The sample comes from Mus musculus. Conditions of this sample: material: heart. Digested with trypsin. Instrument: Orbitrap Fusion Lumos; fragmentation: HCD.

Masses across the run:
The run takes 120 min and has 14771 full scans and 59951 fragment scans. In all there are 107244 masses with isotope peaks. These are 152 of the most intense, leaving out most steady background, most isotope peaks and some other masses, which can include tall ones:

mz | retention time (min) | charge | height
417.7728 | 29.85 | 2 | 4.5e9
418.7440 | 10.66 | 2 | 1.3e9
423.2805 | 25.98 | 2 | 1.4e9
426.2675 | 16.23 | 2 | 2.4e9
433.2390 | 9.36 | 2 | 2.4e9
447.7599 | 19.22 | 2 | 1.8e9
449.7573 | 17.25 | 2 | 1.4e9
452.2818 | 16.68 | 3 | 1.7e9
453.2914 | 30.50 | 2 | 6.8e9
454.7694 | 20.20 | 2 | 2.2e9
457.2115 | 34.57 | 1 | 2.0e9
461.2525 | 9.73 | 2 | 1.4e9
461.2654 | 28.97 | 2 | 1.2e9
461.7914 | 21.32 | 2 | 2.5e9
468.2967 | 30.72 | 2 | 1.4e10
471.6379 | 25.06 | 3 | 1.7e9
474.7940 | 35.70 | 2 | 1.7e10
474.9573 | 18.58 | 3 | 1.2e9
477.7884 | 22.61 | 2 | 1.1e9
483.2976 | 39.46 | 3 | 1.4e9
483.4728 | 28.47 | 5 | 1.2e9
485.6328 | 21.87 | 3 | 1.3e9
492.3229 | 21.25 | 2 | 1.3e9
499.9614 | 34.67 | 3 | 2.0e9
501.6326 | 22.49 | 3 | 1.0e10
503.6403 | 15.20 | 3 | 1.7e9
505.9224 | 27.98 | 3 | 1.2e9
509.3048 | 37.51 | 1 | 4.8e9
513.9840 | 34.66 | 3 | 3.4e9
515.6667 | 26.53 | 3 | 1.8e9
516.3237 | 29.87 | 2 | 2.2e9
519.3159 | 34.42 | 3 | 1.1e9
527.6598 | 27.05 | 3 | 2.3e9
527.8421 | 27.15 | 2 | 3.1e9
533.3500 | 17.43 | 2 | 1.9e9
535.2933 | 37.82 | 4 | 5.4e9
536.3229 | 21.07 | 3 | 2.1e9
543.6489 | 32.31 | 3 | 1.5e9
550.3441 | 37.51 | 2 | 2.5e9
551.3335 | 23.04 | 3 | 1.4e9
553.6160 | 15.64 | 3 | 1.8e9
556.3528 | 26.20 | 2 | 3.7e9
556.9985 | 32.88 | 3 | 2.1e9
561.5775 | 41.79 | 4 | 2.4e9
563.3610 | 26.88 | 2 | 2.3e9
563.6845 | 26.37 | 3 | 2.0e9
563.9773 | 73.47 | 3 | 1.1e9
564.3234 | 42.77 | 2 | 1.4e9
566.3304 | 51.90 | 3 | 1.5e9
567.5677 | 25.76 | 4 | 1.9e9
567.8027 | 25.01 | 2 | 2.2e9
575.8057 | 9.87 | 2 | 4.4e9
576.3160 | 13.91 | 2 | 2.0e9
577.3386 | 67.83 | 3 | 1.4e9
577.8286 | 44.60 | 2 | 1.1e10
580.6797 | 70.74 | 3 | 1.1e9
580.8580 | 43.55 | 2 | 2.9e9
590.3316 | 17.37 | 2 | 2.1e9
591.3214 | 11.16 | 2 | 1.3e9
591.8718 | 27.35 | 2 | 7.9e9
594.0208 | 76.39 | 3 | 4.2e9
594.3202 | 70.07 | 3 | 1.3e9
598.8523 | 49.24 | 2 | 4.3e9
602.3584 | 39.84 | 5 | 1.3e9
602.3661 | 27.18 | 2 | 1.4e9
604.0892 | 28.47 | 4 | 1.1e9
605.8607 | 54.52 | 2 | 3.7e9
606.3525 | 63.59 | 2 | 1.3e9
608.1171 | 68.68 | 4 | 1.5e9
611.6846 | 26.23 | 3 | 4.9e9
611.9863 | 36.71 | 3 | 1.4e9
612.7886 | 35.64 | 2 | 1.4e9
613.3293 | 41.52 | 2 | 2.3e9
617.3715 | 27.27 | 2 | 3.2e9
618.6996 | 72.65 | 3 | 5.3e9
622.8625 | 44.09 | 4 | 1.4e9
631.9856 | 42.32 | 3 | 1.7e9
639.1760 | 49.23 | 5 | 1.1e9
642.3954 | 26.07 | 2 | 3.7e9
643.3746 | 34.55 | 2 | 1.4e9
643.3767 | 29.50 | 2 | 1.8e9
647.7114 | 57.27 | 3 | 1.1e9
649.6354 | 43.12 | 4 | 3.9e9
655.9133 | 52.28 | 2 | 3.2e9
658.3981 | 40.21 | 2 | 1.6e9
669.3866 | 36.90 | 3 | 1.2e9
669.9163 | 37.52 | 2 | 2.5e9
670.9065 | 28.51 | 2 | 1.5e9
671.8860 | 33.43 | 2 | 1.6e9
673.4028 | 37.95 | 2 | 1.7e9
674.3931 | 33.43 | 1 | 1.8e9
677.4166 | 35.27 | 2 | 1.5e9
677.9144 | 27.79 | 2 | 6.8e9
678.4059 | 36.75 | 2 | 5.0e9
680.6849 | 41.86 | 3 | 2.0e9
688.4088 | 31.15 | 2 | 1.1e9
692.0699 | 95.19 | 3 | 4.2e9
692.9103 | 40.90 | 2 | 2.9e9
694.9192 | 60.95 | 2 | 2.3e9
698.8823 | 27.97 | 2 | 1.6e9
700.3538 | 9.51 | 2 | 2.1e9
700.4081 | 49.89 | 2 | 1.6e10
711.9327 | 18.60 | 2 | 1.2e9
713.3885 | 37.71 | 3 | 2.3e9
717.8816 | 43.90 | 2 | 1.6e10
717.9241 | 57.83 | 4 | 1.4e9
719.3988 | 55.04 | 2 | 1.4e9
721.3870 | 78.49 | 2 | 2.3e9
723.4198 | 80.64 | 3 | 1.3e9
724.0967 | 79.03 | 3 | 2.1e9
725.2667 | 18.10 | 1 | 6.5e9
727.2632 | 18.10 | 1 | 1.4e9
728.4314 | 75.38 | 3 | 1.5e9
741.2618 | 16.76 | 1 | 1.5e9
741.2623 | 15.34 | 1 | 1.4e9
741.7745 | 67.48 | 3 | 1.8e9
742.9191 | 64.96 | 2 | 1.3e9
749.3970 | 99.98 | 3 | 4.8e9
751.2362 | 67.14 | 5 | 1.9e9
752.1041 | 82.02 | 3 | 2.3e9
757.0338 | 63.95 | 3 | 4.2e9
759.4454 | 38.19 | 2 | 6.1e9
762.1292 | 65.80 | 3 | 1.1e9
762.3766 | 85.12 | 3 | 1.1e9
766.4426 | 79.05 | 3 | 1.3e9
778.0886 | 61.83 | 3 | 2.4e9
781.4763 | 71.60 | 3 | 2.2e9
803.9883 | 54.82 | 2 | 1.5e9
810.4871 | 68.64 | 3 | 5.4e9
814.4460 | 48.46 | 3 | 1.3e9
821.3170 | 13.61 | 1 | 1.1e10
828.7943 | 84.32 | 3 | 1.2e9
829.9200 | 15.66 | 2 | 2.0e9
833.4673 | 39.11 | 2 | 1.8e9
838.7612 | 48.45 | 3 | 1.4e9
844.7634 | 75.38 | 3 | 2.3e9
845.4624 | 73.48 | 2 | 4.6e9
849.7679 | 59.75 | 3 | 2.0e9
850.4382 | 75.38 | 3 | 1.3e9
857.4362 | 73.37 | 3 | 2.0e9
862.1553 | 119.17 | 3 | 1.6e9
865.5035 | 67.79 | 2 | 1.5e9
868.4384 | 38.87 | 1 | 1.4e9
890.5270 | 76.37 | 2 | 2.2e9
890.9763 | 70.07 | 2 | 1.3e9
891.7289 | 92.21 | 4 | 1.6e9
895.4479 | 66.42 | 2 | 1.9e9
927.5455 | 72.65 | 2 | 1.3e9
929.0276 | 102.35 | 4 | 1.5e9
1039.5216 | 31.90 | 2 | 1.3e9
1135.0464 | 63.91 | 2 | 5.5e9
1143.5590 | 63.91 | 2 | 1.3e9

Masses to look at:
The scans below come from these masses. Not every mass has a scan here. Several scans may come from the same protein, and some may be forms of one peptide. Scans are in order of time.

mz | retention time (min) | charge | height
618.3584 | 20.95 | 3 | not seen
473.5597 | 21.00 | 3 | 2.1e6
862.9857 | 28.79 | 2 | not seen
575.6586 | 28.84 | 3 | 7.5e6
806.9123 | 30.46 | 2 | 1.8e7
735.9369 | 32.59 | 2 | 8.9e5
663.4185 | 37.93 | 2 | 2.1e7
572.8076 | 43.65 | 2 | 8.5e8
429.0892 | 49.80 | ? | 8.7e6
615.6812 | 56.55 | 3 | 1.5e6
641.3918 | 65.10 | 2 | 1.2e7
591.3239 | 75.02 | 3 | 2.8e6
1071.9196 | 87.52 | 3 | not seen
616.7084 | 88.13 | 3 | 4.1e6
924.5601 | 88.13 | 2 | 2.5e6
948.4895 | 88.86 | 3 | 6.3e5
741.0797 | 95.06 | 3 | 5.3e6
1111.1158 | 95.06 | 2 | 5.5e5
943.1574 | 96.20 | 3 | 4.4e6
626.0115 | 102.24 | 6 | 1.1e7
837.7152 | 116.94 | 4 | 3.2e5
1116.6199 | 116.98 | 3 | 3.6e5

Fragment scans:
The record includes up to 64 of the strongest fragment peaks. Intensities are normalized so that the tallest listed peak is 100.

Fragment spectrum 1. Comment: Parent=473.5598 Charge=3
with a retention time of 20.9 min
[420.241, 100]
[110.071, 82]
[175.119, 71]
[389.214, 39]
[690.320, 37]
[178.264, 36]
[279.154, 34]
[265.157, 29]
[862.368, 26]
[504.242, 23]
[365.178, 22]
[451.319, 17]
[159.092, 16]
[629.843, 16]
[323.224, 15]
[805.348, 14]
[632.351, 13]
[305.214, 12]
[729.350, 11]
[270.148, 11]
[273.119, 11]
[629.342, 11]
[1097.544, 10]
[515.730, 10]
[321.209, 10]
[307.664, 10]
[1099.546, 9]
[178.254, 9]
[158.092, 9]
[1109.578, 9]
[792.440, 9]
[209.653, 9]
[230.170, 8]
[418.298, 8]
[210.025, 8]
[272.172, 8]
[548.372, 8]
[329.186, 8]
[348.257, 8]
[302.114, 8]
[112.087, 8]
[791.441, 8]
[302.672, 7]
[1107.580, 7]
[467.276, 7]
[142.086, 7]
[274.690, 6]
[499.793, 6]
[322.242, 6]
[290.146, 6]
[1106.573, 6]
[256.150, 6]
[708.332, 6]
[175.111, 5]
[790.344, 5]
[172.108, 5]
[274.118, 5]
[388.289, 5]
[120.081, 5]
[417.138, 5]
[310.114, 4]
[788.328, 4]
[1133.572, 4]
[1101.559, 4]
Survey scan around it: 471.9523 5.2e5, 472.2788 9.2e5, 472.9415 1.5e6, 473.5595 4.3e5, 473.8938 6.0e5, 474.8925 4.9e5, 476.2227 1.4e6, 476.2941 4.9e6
Matched peaks: 420.24 [b1]; 110.07 [H immonium]; 175.12 [y1]; 389.21 [y3]; 690.32 [y5]; 279.15 [b2 2+]; 862.37 [y7]; 504.24 [y4]; 365.18 [b4 2+]; 159.09 [W immonium]; 805.35 [y6]; 305.21 [intact tag]; 729.35 [b4]; 270.15 [b2-H2O 2+]; 273.12 [y2-NH3]; 515.73 [b6 2+]; 307.66 [b3 2+]; 158.09 [y1-NH3]; 302.11 [int(DW)]; 112.09 [R-NH3 immonium]; 290.15 [y2]; 274.12 [int(DW-CO)]; 417.14 [int(DWD)]; 310.11 [int(HGD)]; 788.33 [y6-NH3]
ID: [TMTpro]-DHGDWDVDR, probability 99%
Protein: Protein CREG1 (Creg1, O88668)

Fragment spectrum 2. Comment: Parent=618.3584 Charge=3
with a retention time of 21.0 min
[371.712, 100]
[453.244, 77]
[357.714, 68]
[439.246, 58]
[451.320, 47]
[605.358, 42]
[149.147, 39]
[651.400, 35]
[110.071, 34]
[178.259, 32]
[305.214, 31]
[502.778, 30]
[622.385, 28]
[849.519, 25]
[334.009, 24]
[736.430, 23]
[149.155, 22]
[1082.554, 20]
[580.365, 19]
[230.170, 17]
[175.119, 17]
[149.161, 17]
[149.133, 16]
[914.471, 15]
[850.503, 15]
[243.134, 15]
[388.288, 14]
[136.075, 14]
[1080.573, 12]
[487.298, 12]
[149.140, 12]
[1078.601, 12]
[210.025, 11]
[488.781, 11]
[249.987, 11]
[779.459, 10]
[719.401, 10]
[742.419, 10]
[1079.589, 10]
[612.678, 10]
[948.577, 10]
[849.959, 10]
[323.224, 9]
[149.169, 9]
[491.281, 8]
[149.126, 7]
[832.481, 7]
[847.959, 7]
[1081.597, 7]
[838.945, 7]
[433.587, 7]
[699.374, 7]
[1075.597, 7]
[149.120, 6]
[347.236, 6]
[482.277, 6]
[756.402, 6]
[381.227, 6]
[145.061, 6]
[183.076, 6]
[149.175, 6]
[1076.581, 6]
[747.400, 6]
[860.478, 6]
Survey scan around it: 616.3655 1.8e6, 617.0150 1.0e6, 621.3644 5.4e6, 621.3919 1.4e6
Matched peaks: 371.71 [b4 2+]; 453.24 [b5 2+]; 451.32 [y1]; 605.36 [b3]; 110.07 [H immonium]; 305.21 [intact tag]; 502.78 [b6 2+]; 622.39 [y3]; 849.52 [y5]; 736.43 [y4]; 136.08 [Y immonium]; 719.40 [y4-NH3]; 742.42 [b4]; 612.68 [p-NH3 3+]; 948.58 [y6]; 832.48 [y5-NH3]
ID: [TMTpro]-KGDHYVLNGNK[TMTpro], probability 70%; alternatively K[TMTpro]GDHYVLNGNK[TMTpro], probability 25%
Protein: Isovaleryl-CoA dehydrogenase, mitochondrial (Ivd, Q9JHI5)

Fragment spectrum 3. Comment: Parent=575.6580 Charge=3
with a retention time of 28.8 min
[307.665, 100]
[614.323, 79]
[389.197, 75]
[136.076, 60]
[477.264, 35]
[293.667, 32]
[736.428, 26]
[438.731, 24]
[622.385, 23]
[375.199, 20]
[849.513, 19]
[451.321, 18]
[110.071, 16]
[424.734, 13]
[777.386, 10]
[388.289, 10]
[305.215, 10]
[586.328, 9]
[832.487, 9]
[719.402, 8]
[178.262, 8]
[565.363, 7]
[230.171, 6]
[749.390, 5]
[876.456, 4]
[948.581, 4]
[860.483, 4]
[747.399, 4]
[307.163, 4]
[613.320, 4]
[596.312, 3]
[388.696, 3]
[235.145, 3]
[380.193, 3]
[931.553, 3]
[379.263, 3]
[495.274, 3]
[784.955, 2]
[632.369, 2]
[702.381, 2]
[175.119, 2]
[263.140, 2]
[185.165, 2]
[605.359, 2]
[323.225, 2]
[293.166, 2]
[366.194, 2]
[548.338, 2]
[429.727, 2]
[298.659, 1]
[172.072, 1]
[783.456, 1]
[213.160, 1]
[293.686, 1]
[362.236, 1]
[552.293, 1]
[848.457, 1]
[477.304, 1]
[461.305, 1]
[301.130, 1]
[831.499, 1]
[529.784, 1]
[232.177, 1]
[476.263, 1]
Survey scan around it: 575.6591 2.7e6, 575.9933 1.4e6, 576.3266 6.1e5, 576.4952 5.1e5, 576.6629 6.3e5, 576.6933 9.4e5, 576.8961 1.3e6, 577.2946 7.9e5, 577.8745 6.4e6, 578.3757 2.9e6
Matched peaks: 307.67 [b3 2+]; 614.32 [b3]; 389.20 [b4 2+]; 136.08 [Y immonium]; 477.26 [b2]; 736.43 [y4]; 438.73 [b5 2+]; 622.39 [y3]; 849.51 [y5]; 451.32 [y1]; 110.07 [H immonium]; 777.39 [b4]; 305.22 [intact tag]; 586.33 [a3]; 832.49 [y5-NH3]; 719.40 [y4-NH3]; 565.36 [y2]; 749.39 [a4]; 876.46 [b5]; 948.58 [y6]; 596.31 [b3-H2O]; 235.15 [int(YV-CO)]; 380.19 [b4-H2O 2+]; 931.55 [y6-NH3]; 495.27 [b6 2+]; 263.14 [int(YV)]; 185.17 [int(VL-CO)]; 605.36 [y3-NH3]; 548.34 [y2-NH3]; 429.73 [b5-H2O 2+]; 298.66 [b3-H2O 2+]; 172.07 [int(NG)]; 213.16 [int(VL)]; 362.24 [b1]; 552.29 [b7 2+]; 848.46 [a5]; 301.13 [int(HY)]
ID: [TMTpro]-GDHYVLNGNK[TMTpro], probability 99%
Protein: Isovaleryl-CoA dehydrogenase, mitochondrial (Ivd, Q9JHI5)

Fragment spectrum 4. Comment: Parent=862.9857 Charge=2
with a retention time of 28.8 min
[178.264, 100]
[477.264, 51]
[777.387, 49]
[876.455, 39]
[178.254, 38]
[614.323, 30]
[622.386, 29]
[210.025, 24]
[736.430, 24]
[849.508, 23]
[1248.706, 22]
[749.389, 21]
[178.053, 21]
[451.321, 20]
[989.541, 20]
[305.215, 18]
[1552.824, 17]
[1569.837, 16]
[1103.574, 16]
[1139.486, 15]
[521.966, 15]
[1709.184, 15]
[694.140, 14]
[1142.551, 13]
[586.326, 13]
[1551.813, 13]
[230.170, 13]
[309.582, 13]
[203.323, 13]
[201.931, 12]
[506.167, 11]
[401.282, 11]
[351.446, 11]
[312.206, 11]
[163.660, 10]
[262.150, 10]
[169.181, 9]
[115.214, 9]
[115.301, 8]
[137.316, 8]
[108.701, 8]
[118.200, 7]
Same neutral mass as scan 3, in a different charge state and at about the same time. The peaks in common include that scan's b2, b3, b4, b5, y1, y3, y4 and y5.
Matched peaks: 477.26 [b2]; 777.39 [b4]; 876.46 [b5]; 614.32 [b3]; 622.39 [y3]; 736.43 [y4]; 849.51 [y5]; 1248.71 [y8]; 749.39 [a4]; 451.32 [y1]; 989.54 [b6]; 305.22 [intact tag]; 1103.57 [b7]; 586.33 [a3]
ID: [TMTpro]-GDHYVLNGNK[TMTpro], probability 99%
Protein: Isovaleryl-CoA dehydrogenase, mitochondrial (Ivd, Q9JHI5)

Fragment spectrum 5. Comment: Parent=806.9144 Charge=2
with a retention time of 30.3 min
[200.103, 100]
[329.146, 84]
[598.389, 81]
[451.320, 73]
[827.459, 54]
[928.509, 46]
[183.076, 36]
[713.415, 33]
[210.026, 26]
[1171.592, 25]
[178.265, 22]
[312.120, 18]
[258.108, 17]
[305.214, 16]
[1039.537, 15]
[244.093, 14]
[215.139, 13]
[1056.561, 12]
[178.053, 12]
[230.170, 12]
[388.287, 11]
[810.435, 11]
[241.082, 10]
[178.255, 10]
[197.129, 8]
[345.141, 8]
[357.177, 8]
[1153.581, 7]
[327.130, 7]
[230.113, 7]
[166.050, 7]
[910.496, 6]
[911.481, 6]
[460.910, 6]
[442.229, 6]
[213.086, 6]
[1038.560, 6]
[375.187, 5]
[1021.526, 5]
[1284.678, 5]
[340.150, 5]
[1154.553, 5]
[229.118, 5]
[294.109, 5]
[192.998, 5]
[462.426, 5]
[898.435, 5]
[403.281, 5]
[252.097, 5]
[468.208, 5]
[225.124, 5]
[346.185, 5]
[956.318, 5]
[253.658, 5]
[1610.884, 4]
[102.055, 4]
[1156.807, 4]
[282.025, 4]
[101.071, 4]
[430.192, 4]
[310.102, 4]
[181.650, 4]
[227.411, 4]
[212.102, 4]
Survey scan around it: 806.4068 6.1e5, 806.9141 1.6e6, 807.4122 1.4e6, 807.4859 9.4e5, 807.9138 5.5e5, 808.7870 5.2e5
Matched peaks: 200.10 [b2]; 329.15 [b3]; 598.39 [y2]; 451.32 [y1]; 827.46 [y4]; 928.51 [y5]; 183.08 [b2-NH3]; 713.42 [y3]; 1171.59 [y7]; 312.12 [b3-NH3]; 258.11 [int(QE)]; 305.21 [intact tag]; 1039.54 [y6-NH3]; 244.09 [int(DQ)]; 1056.56 [y6]; 810.44 [y4-NH3]; 345.14 [int(DQT)]; 357.18 [int(IDQ)]; 1153.58 [y7-H2O]; 327.13 [int(DQT-H2O)]; 230.11 [int(QT)]; 910.50 [y5-H2O]; 911.48 [y5-NH3]; 442.23 [b4]; 1038.56 [y6-H2O]; 1284.68 [y8]; 229.12 [int(ID)]; 102.06 [E immonium]; 101.07 [Q immonium]; 212.10 [int(QT-H2O)]
ID: AQEIDQTNDFK[TMTpro], probability 99%
Protein: Isovaleryl-CoA dehydrogenase, mitochondrial (Ivd, Q9JHI5)

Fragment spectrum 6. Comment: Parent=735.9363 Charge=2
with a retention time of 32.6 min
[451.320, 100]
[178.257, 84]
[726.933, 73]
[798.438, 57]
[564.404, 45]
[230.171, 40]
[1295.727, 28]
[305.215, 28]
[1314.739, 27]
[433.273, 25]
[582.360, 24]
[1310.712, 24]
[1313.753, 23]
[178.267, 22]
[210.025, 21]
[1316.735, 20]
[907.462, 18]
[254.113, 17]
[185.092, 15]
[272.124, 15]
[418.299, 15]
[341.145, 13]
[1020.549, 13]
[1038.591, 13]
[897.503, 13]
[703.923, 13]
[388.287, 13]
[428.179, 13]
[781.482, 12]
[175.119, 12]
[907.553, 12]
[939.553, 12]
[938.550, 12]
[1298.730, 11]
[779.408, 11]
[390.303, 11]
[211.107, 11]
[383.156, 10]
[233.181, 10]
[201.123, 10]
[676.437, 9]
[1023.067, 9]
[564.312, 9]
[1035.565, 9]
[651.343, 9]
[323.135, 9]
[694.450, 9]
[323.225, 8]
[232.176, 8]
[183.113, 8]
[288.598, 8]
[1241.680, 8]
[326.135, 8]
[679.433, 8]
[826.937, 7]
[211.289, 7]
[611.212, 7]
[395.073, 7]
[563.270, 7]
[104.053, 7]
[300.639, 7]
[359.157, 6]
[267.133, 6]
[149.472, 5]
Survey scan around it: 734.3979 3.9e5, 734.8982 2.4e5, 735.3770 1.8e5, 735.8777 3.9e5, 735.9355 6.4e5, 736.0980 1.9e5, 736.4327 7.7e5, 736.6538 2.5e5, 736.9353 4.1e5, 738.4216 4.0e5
Matched peaks: 451.32 [y1]; 726.93 [p-H2O 2+]; 564.40 [y2]; 305.22 [intact tag]; 433.27 [b1]; 907.46 [b6]; 1020.55 [b7]; 1038.59 [y7]; 907.55 [y6]; 779.41 [b5]; 564.31 [b2]; 651.34 [b3]; 104.05 [M immonium]
ID: [TMTpro]-QMSGAQIK[TMTpro], probability 99%
Protein: Poly(rC)-binding protein 1 (Pcbp1, P60335) (or a close relative)

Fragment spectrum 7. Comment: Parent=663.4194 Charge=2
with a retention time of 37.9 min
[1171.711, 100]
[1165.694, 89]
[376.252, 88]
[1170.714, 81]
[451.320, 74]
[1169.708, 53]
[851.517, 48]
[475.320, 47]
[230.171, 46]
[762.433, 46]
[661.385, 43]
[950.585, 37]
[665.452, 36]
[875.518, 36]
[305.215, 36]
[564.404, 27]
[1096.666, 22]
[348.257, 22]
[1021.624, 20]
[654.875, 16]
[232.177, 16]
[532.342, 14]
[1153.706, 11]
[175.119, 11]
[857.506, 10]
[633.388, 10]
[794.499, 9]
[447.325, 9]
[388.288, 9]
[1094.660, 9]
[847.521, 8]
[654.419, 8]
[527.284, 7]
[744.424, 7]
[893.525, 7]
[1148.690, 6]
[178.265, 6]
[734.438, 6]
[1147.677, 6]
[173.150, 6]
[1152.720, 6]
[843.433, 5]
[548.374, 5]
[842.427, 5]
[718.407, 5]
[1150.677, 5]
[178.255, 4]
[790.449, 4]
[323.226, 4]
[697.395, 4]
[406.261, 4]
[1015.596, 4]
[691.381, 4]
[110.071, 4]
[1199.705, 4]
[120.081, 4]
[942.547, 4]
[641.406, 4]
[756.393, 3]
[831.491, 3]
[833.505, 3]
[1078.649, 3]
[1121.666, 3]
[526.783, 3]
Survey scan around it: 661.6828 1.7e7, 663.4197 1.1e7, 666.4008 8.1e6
Matched peaks: 376.25 [b1]; 451.32 [y1]; 851.52 [y5]; 475.32 [b2]; 762.43 [b5]; 661.39 [b4]; 950.59 [y6]; 665.45 [y3]; 875.52 [b6]; 305.22 [intact tag]; 564.40 [y2]; 348.26 [a1]; 532.34 [b3]; 857.51 [b6-H2O]; 633.39 [a4]; 794.50 [y4]; 447.33 [a2]; 847.52 [a6]; 654.42 [p-H2O 2+]; 744.42 [b5-H2O]; 734.44 [a5]; 833.51 [y5-H2O]
ID: [TMTpro]-AVGETLK[TMTpro], probability 99%
Protein: Transcription termination factor 2, mitochondrial (Mterf2, Q8BKY8)

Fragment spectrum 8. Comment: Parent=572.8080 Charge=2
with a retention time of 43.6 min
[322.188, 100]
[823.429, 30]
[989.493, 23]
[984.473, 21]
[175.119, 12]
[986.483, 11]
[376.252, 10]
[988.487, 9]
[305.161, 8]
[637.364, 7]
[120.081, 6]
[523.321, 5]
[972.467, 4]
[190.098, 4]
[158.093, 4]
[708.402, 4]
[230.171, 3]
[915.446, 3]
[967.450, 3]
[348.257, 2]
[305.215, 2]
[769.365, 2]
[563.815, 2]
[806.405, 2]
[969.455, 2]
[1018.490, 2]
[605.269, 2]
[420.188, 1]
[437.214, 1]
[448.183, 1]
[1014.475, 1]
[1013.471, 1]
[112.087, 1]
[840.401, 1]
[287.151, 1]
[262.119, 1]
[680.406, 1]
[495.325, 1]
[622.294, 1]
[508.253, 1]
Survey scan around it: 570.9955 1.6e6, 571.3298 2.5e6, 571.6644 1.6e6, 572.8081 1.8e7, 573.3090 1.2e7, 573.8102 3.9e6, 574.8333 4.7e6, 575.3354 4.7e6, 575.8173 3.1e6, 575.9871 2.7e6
Matched peaks: 322.19 [y2]; 823.43 [b5]; 175.12 [y1]; 376.25 [b1]; 305.16 [y2-NH3]; 637.36 [b3]; 120.08 [F immonium]; 523.32 [b2]; 158.09 [y1-NH3]; 708.40 [b4]; 348.26 [a1]; 305.22 [intact tag]; 769.37 [y6]; 806.41 [b5-NH3]; 605.27 [y5-NH3]; 420.19 [y3-NH3]; 437.21 [y3]; 448.18 [int(FNAD)]; 112.09 [R-NH3 immonium]; 262.12 [int(FN)]; 680.41 [a4]; 495.33 [a2]; 622.29 [y5]; 508.25 [y4]
ID: [TMTpro]-AFNADFR, probability 99%
Protein: Isovaleryl-CoA dehydrogenase, mitochondrial (Ivd, Q9JHI5) (or a close relative)

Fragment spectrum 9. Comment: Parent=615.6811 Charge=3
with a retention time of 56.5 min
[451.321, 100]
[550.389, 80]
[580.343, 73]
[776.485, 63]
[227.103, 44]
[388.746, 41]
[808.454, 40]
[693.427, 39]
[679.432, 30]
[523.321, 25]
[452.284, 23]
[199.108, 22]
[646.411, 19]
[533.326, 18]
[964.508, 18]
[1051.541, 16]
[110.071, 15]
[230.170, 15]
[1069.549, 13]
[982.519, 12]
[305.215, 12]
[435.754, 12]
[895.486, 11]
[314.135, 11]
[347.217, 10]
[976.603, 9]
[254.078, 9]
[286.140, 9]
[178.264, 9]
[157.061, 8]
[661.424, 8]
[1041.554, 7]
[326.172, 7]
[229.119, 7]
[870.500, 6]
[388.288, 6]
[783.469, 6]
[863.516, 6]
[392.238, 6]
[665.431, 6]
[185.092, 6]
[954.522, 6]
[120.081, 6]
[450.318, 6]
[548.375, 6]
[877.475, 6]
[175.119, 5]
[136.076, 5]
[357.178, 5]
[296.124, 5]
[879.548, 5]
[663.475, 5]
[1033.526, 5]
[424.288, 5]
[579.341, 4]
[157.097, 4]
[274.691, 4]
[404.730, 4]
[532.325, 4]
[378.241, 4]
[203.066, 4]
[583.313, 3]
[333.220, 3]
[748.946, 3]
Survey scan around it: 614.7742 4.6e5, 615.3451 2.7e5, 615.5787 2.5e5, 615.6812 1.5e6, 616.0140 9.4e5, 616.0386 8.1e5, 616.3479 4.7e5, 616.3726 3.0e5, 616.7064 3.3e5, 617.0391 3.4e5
Matched peaks: 451.32 [y1]; 550.39 [y2]; 580.34 [b3]; 776.49 [y4]; 227.10 [int(PE)]; 388.75 [y4 2+]; 808.45 [b5]; 693.43 [b4]; 679.43 [y3]; 523.32 [b2]; 452.28 [b1]; 199.11 [int(PE-CO)]; 964.51 [b7-H2O]; 1051.54 [b8-H2O]; 1069.55 [b8]; 982.52 [b7]; 305.22 [intact tag]; 895.49 [b6]; 314.14 [int(SPE)]; 286.14 [int(GID)]; 661.42 [y3-H2O]; 1041.55 [a8]; 326.17 [int(PEV)]; 229.12 [int(ID)]; 863.52 [y5]; 665.43 [a4]; 185.09 [int(SP)]; 954.52 [a7]; 120.08 [F immonium]; 877.48 [b6-H2O]; 357.18 [int(AGID)]; 296.12 [int(SPE-H2O)]; 424.29 [a1]; 157.10 [int(SP-CO)]; 203.07 [int(DS)]
ID: [TMTpro]-FAGIDSSSPEVK[TMTpro], probability 99%
Protein: Poly(rC)-binding protein 1 (Pcbp1, P60335)

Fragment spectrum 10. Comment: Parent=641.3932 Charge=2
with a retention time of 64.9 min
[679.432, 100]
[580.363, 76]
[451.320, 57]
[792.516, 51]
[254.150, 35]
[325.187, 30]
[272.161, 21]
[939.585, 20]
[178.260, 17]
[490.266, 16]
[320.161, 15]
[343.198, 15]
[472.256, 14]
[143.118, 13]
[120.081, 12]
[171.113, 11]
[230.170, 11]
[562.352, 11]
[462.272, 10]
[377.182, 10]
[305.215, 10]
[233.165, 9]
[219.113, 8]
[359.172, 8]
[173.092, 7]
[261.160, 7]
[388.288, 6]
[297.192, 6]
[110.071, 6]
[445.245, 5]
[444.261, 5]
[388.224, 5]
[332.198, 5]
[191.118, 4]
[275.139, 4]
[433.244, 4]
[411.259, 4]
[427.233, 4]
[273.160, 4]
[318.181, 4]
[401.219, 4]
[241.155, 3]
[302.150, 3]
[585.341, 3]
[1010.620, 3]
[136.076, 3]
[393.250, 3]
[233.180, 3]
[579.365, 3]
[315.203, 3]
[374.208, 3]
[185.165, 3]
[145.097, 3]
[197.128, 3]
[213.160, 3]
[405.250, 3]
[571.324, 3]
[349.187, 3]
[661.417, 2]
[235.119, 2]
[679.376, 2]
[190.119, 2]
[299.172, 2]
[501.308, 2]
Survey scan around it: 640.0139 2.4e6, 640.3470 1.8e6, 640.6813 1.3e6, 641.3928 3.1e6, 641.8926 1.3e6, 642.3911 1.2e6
Matched peaks: 679.43 [y3]; 580.36 [y2]; 451.32 [y1]; 792.52 [y4]; 254.15 [b3-H2O]; 325.19 [b4-H2O]; 272.16 [b3]; 939.59 [y5]; 490.27 [b5]; 320.16 [int(TAF)]; 343.20 [b4]; 472.26 [b5-H2O]; 143.12 [a2]; 120.08 [F immonium]; 171.11 [b2]; 562.35 [y2-H2O]; 462.27 [a5]; 305.22 [intact tag]; 233.17 [int(FI-CO)]; 219.11 [int(AF)]; 173.09 [int(TA)]; 261.16 [int(FI)]; 332.20 [int(AFI)]; 191.12 [int(AF-CO)]; 433.24 [int(ITAF)]; 302.15 [int(TAF-H2O)]; 585.34 [b6-H2O]; 1010.62 [y6]; 315.20 [a4]; 185.17 [int(IV-CO)]; 145.10 [int(TA-CO)]; 213.16 [int(IV)]; 661.42 [y3-H2O]
ID: GITAFIVEK[TMTpro], probability 99%
Protein: Isovaleryl-CoA dehydrogenase, mitochondrial (Ivd, Q9JHI5)

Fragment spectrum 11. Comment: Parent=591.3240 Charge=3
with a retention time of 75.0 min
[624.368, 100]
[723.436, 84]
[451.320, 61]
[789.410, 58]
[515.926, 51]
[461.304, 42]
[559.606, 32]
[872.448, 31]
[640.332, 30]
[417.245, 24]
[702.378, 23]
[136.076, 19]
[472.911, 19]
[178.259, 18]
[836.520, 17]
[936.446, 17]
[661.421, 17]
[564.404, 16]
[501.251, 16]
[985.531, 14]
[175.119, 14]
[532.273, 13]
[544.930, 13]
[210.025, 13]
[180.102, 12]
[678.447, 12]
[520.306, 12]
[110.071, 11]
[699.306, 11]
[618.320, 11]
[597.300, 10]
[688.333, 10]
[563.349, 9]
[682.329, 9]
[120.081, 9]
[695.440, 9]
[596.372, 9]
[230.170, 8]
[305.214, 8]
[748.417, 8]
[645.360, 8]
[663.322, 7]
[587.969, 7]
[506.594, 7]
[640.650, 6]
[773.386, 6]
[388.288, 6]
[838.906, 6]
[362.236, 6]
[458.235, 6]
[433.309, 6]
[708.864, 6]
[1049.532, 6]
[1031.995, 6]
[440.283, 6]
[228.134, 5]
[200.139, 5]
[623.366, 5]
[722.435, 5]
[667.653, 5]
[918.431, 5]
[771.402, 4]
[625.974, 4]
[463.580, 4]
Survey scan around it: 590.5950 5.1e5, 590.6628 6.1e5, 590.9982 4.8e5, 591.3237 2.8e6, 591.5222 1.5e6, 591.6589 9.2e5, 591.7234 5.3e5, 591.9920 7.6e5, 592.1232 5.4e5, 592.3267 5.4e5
Matched peaks: 624.37 [b3]; 723.44 [b4]; 789.41 [y7]; 461.30 [b2]; 872.45 [y8-CH4SO]; 417.25 [y3]; 702.38 [y6]; 136.08 [Y immonium]; 836.52 [b5]; 936.45 [y8]; 985.53 [y9-CH4SO]; 175.12 [y1]; 532.27 [y4]; 695.44 [a4]; 596.37 [a3]; 305.21 [intact tag]; 645.36 [y5]; 362.24 [b1]; 433.31 [a2]; 1049.53 [y9]; 918.43 [y8-H2O]; 771.40 [y7-H2O]
ID: [TMTpro]-GVYVLM[Oxidation]SGLDLER, probability 99%
Protein: Isovaleryl-CoA dehydrogenase, mitochondrial (Ivd, Q9JHI5)

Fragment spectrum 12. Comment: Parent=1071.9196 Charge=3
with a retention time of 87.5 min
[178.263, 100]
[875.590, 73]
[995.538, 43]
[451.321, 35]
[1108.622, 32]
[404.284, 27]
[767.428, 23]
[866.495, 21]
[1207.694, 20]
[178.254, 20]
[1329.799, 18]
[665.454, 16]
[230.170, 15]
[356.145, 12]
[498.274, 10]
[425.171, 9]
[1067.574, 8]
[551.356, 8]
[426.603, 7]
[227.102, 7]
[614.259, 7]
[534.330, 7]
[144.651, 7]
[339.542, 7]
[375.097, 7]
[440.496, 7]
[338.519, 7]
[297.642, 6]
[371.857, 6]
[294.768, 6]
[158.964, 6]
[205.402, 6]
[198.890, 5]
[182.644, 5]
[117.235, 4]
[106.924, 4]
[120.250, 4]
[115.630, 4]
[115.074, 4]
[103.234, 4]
Matched peaks: 875.59 [y5]; 995.54 [b6]; 451.32 [y1]; 1108.62 [b7]; 404.28 [b1]; 767.43 [b4]; 866.50 [b5]; 1207.69 [b8]; 1329.80 [y9]; 665.45 [y3]; 356.15 [int(PEE)]; 551.36 [b2]; 227.10 [int(PE)]
ID: [TMTpro]-VFSEVELVSNNM[Oxidation]QSPEEVPITLK[TMTpro], probability 90%
Protein: Dipeptidase 1 (Dpep1, P31428)

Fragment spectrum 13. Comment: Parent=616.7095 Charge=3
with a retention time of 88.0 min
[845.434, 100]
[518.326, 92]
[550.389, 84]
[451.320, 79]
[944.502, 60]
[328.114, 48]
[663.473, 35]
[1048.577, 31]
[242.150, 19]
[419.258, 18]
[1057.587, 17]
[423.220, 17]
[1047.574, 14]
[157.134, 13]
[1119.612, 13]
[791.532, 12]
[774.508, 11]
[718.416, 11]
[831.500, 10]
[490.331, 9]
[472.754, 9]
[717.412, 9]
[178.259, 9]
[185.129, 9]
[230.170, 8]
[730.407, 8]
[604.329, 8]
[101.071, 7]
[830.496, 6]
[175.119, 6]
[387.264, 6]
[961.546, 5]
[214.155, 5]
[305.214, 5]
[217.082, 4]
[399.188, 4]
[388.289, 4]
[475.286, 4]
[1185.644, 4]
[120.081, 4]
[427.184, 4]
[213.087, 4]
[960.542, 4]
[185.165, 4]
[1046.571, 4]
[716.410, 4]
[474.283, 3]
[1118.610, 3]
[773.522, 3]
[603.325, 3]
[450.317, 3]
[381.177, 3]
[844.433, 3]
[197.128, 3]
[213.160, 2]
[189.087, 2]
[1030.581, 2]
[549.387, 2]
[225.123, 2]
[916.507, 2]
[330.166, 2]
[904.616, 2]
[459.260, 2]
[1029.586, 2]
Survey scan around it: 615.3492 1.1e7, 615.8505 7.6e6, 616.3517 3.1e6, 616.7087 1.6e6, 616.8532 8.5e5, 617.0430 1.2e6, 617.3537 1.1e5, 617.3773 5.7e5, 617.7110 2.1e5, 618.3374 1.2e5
Matched peaks: 845.43 [b5]; 518.33 [b2]; 550.39 [y2]; 451.32 [y1]; 944.50 [b6]; 328.11 [int(PDD)]; 663.47 [y3]; 242.15 [int(LQ)]; 419.26 [b1]; 1057.59 [b7]; 791.53 [y4]; 774.51 [y4-NH3]; 490.33 [a2]; 730.41 [b4]; 101.07 [Q immonium]; 214.16 [int(LQ-CO)]; 305.21 [intact tag]; 1185.64 [b8]; 427.18 [int(VPDD)]; 213.09 [int(PD)]; 185.17 [int(VL-CO)]; 773.52 [y4-H2O]; 197.13 [int(VP)]; 213.16 [int(VL)]; 1030.58 [a7 M+1]; 916.51 [a6]; 904.62 [y5]; 1029.59 [a7]
ID: [TMTpro]-NVPDDVLQLVK[TMTpro], probability 99%
Protein: Dipeptidase 1 (Dpep1, P31428)

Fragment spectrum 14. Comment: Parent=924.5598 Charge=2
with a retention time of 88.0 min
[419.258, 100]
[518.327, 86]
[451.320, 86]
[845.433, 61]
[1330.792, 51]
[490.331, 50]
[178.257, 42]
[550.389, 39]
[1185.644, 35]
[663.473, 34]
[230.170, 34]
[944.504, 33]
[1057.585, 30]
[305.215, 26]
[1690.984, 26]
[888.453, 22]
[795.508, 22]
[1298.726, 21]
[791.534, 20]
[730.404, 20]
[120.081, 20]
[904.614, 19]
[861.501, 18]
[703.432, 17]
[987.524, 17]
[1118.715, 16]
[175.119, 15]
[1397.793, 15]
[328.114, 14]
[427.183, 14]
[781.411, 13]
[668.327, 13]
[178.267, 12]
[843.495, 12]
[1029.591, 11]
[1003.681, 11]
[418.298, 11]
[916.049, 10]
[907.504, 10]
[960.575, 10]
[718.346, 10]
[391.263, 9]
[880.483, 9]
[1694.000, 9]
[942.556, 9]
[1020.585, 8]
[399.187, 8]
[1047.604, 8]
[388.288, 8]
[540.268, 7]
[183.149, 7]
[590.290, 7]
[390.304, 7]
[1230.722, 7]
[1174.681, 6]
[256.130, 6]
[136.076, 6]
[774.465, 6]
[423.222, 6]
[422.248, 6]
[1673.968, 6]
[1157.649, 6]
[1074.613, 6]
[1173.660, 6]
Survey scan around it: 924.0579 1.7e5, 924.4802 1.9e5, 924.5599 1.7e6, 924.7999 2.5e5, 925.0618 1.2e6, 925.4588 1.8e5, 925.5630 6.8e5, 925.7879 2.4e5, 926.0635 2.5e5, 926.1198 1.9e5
The same neutral mass as scan 13, in a different charge state and at about the same time. The peaks in common include that scan's b6, b7, b8, y1, y2, y3, y4 and y5.
Matched peaks: 419.26 [b1]; 518.33 [b2]; 451.32 [y1]; 845.43 [b5]; 1330.79 [y9]; 490.33 [a2]; 550.39 [y2]; 1185.64 [b8]; 663.47 [y3]; 944.50 [b6]; 1057.59 [b7]; 305.22 [intact tag]; 1298.73 [b9]; 791.53 [y4]; 730.40 [b4]; 904.61 [y5]; 1118.72 [y7]; 1397.79 [b10]; 328.11 [int(PDD)]; 427.18 [int(VPDD)]; 668.33 [int(PDDVLQ)]; 1029.59 [a7]; 1003.68 [y6]; 916.05 [p-NH3 2+]; 391.26 [a1]; 540.27 [int(PDDVL)]; 1157.65 [a8]
ID: [TMTpro]-NVPDDVLQLVK[TMTpro], probability 99%
Protein: Dipeptidase 1 (Dpep1, P31428)
Further peaks fit a co-eluting peptide: [TMTpro]-LLGDASVSFTDNC[Carbamidomethyl]VVGIQANTER (3+, m/z 924.14): 175.12 [y1]; 590.29 [y5]; 703.43 [b4]; 718.35 [y6]; 774.47 [b5]; 861.50 [b6]; 888.45 [y8]; 960.58 [b7]; 987.52 [y9]; 1047.60 [b8]

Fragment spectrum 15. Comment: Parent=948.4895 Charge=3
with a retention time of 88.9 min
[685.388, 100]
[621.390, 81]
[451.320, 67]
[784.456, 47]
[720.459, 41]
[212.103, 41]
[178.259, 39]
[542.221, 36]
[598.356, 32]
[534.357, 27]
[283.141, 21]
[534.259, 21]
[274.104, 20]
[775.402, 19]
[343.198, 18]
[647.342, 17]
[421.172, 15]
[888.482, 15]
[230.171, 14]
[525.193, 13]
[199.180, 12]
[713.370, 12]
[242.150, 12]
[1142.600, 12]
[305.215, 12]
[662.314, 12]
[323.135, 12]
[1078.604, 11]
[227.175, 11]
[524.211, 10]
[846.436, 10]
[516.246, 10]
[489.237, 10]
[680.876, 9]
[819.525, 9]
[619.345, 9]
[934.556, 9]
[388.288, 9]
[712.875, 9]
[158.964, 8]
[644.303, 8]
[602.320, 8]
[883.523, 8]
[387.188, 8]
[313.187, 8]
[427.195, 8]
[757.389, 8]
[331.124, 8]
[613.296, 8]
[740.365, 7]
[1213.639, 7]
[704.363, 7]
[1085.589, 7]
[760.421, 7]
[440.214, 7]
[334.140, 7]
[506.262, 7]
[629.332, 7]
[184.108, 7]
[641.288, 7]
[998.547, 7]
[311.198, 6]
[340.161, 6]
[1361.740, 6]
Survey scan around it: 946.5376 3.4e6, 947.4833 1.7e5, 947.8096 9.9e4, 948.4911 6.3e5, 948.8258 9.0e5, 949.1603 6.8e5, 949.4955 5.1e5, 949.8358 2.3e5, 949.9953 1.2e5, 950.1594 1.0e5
Matched peaks: 685.39 [y3]; 621.39 [y3-CH4SO]; 451.32 [y1]; 784.46 [y4]; 720.46 [y4-CH4SO]; 542.22 [int(PNAGSD)]; 598.36 [y2]; 534.36 [y2-CH4SO]; 283.14 [int(PNA)]; 274.10 [int(SGE)]; 343.20 [y3 2+]; 647.34 [b6]; 421.17 [int(SGEF)]; 888.48 [b9]; 199.18 [a2]; 713.37 [y11 2+ M+1]; 242.15 [int(IGA)]; 1142.60 [y8]; 305.22 [intact tag]; 1078.60 [y8-CH4SO]; 227.18 [b2]; 680.88 [y11-CH4SO 2+]; 819.53 [y5-CH4SO]; 619.35 [a6]; 934.56 [y6-CH4SO]; 712.88 [y11 2+]; 883.52 [y5]; 387.19 [int(ISGE)]; 313.19 [int(GALA)]; 427.20 [int(PNAGS)]; 331.12 [int(AGSD)]; 1213.64 [y9]; 704.36 [y11-NH3 2+]; 1085.59 [y7]; 760.42 [b7]; 334.14 [int(GEF)]; 629.33 [b6-H2O]; 998.55 [y6]; 311.20 [y3-CH4SO 2+]; 340.16 [int(PNAG)]
ID: LISGEFIGALAMSEPNAGSDVVSM[Oxidation]K[TMTpro], probability 99%
Protein: Isovaleryl-CoA dehydrogenase, mitochondrial (Ivd, Q9JHI5)

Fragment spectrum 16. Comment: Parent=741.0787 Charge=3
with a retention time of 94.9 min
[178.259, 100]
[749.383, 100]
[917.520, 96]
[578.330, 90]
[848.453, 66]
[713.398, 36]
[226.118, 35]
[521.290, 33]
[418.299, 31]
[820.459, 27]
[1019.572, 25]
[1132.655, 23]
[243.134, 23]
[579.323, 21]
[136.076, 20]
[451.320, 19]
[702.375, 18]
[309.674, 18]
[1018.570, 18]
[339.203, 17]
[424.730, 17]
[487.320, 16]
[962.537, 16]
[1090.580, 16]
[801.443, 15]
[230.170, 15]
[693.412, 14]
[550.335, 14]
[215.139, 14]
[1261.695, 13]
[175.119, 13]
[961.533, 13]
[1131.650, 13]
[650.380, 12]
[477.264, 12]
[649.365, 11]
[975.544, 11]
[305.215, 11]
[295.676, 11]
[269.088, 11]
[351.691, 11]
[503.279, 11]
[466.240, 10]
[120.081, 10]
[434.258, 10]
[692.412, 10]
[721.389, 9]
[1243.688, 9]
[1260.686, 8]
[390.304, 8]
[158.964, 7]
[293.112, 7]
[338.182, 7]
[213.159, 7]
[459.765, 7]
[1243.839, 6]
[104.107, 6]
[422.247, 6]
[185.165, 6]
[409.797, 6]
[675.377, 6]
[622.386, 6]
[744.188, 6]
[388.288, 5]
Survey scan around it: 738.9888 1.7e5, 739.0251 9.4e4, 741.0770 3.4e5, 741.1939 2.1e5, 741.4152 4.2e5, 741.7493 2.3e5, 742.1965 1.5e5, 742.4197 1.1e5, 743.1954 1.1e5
Matched peaks: 749.38 [b4]; 917.52 [y7]; 848.45 [b5]; 521.29 [b2]; 820.46 [y6]; 579.32 [y4]; 136.08 [Y immonium]; 1018.57 [y8]; 339.20 [int(PQI)]; 1090.58 [b7]; 175.12 [y1]; 961.53 [b6]; 1131.65 [y9]; 305.22 [intact tag]; 503.28 [b2-H2O]; 466.24 [y3]; 434.26 [b1]; 692.41 [y5]; 721.39 [a4]; 1260.69 [y10]; 338.18 [y2]; 675.38 [y5-NH3]
ID: [TMTpro]-ESPMVLELTPQIIQYR, probability 99%
Protein: Transcription termination factor 2, mitochondrial (Mterf2, Q8BKY8)

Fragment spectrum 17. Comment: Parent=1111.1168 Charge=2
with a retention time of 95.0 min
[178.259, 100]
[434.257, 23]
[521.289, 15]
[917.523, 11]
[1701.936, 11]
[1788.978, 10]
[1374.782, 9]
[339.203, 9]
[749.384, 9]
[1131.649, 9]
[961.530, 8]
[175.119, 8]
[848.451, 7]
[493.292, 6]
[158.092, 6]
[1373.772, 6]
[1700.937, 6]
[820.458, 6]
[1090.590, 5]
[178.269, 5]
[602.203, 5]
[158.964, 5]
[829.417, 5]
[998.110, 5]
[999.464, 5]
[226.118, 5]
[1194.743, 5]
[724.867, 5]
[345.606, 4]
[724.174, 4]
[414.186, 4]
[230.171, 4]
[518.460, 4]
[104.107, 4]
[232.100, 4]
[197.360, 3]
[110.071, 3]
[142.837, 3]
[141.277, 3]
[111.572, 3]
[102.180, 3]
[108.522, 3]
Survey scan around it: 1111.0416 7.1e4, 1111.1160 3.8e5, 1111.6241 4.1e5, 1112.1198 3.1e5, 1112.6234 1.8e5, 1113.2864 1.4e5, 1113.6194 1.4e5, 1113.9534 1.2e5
Same neutral mass as scan 16, in a different charge state and at about the same time. The peaks in common include that scan's b4, b5, b6, b7, y1, y6, y7 and y9.
Matched peaks: 434.26 [b1]; 521.29 [b2]; 917.52 [y7]; 1701.94 [y14 M+1]; 1374.78 [y11 M+1]; 339.20 [int(PQI)]; 749.38 [b4]; 1131.65 [y9]; 961.53 [b6]; 175.12 [y1]; 848.45 [b5]; 493.29 [a2]; 158.09 [y1-NH3]; 1373.77 [y11]; 1700.94 [y14]; 820.46 [y6]; 1090.59 [b7]
ID: [TMTpro]-ESPMVLELTPQIIQYR, probability 99%
Protein: Transcription termination factor 2, mitochondrial (Mterf2, Q8BKY8)

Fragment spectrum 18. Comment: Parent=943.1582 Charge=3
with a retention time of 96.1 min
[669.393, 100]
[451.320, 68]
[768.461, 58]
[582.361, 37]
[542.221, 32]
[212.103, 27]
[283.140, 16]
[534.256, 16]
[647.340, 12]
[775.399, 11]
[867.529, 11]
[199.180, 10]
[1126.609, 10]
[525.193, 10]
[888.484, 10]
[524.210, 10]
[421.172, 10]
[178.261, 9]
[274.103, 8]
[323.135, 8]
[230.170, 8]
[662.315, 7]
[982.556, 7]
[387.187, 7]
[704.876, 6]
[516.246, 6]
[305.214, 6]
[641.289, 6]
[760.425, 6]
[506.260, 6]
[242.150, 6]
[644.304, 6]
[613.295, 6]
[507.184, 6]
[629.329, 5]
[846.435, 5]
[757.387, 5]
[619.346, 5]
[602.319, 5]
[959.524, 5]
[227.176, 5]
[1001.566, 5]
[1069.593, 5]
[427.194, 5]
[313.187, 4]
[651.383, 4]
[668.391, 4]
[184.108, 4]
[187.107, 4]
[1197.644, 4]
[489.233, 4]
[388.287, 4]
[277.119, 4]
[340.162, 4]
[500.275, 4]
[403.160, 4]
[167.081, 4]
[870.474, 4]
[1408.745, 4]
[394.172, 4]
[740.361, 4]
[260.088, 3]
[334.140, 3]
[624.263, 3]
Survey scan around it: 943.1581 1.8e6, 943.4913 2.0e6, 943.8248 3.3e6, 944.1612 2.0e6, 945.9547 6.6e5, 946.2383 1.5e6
Relative to scan 15, this peptide measures about 15.99 Da lighter. Recurring here: scan 15's b2, b6, b7, b9 and y1. Moved by the same mass: scan 15's y2 to 582.36, y3 to 669.39, y4 to 768.46, y5 to 867.53, y6 to 982.56.
Matched peaks: 669.39 [y3]; 451.32 [y1]; 768.46 [y4]; 582.36 [y2]; 542.22 [int(PNAGSD)]; 212.10 [int(PN)]; 283.14 [int(PNA)]; 647.34 [b6]; 867.53 [y5]; 199.18 [a2]; 1126.61 [y8]; 888.48 [b9]; 421.17 [int(SGEF)]; 274.10 [int(SGE)]; 982.56 [y6]; 387.19 [int(ISGE)]; 704.88 [y11 2+]; 305.21 [intact tag]; 760.43 [b7]; 242.15 [int(IGA)]; 629.33 [b6-H2O]; 619.35 [a6]; 227.18 [b2]; 1001.57 [b10]; 1069.59 [y7]; 427.19 [int(PNAGS)]; 313.19 [int(GALA)]; 651.38 [y3-H2O]; 184.11 [int(PN-CO)]; 187.11 [int(VS)]; 1197.64 [y9]; 277.12 [int(EF)]; 340.16 [int(PNAG)]; 500.28 [b5]; 870.47 [b9-H2O]; 1408.75 [y11]; 260.09 [int(GSD)]; 334.14 [int(GEF)]
ID: LISGEFIGALAMSEPNAGSDVVSMK[TMTpro], probability 99%
Protein: Isovaleryl-CoA dehydrogenase, mitochondrial (Ivd, Q9JHI5)

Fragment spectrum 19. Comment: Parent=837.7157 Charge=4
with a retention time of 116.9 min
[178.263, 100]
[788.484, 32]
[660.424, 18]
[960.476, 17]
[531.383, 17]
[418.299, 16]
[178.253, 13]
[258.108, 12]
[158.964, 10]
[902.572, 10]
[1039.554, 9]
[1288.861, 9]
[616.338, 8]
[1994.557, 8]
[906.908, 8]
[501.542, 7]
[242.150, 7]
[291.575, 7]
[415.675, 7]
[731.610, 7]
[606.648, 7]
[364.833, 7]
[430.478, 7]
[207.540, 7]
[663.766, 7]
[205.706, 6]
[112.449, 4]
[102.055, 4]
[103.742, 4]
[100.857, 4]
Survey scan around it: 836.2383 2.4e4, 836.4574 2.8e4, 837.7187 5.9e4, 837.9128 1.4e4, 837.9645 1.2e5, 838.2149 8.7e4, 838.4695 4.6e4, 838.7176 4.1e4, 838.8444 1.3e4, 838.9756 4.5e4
Matched peaks: 788.48 [b4]; 660.42 [b3]; 960.48 [y8]; 531.38 [b2]; 418.30 [b1]; 616.34 [y5]; 102.06 [E immonium]
ID: [TMTpro]-LLEQLQEIGQEK[TMTpro]EQLTQDLQEAR, probability 90%
Protein: GRIP1-associated protein 1 (Gripap1, Q8VD04)

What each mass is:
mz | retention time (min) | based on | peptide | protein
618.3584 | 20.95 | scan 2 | [TMTpro]-KGDHYVLNGNK[TMTpro] (site uncertain) | Ivd
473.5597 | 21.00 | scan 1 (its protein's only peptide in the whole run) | [TMTpro]-DHGDWDVDR | Creg1 (rests on one peptide)
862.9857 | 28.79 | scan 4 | [TMTpro]-GDHYVLNGNK[TMTpro] | Ivd
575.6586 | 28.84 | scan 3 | [TMTpro]-GDHYVLNGNK[TMTpro] | Ivd
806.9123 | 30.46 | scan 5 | AQEIDQTNDFK[TMTpro] | Ivd
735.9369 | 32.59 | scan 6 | [TMTpro]-QMSGAQIK[TMTpro] | Pcbp1 (or a close relative)
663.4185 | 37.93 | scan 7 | [TMTpro]-AVGETLK[TMTpro] | Mterf2
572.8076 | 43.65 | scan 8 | [TMTpro]-AFNADFR | Ivd (or a close relative)
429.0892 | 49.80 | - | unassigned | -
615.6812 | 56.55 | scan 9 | [TMTpro]-FAGIDSSSPEVK[TMTpro] | Pcbp1
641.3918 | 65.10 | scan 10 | GITAFIVEK[TMTpro] | Ivd
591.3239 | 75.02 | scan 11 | [TMTpro]-GVYVLM[Oxidation]SGLDLER | Ivd
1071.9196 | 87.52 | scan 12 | [TMTpro]-VFSEVELVSNNM[Oxidation]QSPEEVPITLK[TMTpro] | Dpep1
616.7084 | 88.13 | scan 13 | [TMTpro]-NVPDDVLQLVK[TMTpro] | Dpep1
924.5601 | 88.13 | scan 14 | [TMTpro]-NVPDDVLQLVK[TMTpro] | Dpep1
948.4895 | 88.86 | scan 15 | LISGEFIGALAMSEPNAGSDVVSM[Oxidation]K[TMTpro] | Ivd
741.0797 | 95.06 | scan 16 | [TMTpro]-ESPMVLELTPQIIQYR | Mterf2
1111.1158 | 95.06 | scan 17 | [TMTpro]-ESPMVLELTPQIIQYR | Mterf2
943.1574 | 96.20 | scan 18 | LISGEFIGALAMSEPNAGSDVVSMK[TMTpro] | Ivd
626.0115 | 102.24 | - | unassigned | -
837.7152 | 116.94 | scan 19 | [TMTpro]-LLEQLQEIGQEK[TMTpro]EQLTQDLQEAR | Gripap1
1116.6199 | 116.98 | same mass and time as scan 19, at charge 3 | [TMTpro]-LLEQLQEIGQEK[TMTpro]EQLTQDLQEAR | Gripap1

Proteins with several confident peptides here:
- Scans 2, 3, 4, 5, 8, 10, 11, 15 and 18: 7 peptides of Isovaleryl-CoA dehydrogenase, mitochondrial (Ivd, Q9JHI5). These scans cover residues 66-76, 154-178, 184-194, 222-230, 273-285 and 418-424 of its 424 residues. 1 of the peptides could also come from a close relative.
- Scans 6 and 9: 2 peptides of Poly(rC)-binding protein 1 (Pcbp1, P60335). These scans cover residues 257-268 and 307-314 of its 356 residues. 1 of the peptides could also come from a close relative.
- Scans 7, 16 and 17: 2 peptides of Transcription termination factor 2, mitochondrial (Mterf2, Q8BKY8). These scans cover residues 226-232 and 318-333 of its 385 residues.
- Scans 12, 13 and 14: 2 peptides of Dipeptidase 1 (Dpep1, P31428). These scans cover residues 247-257 and 349-371 of its 410 residues.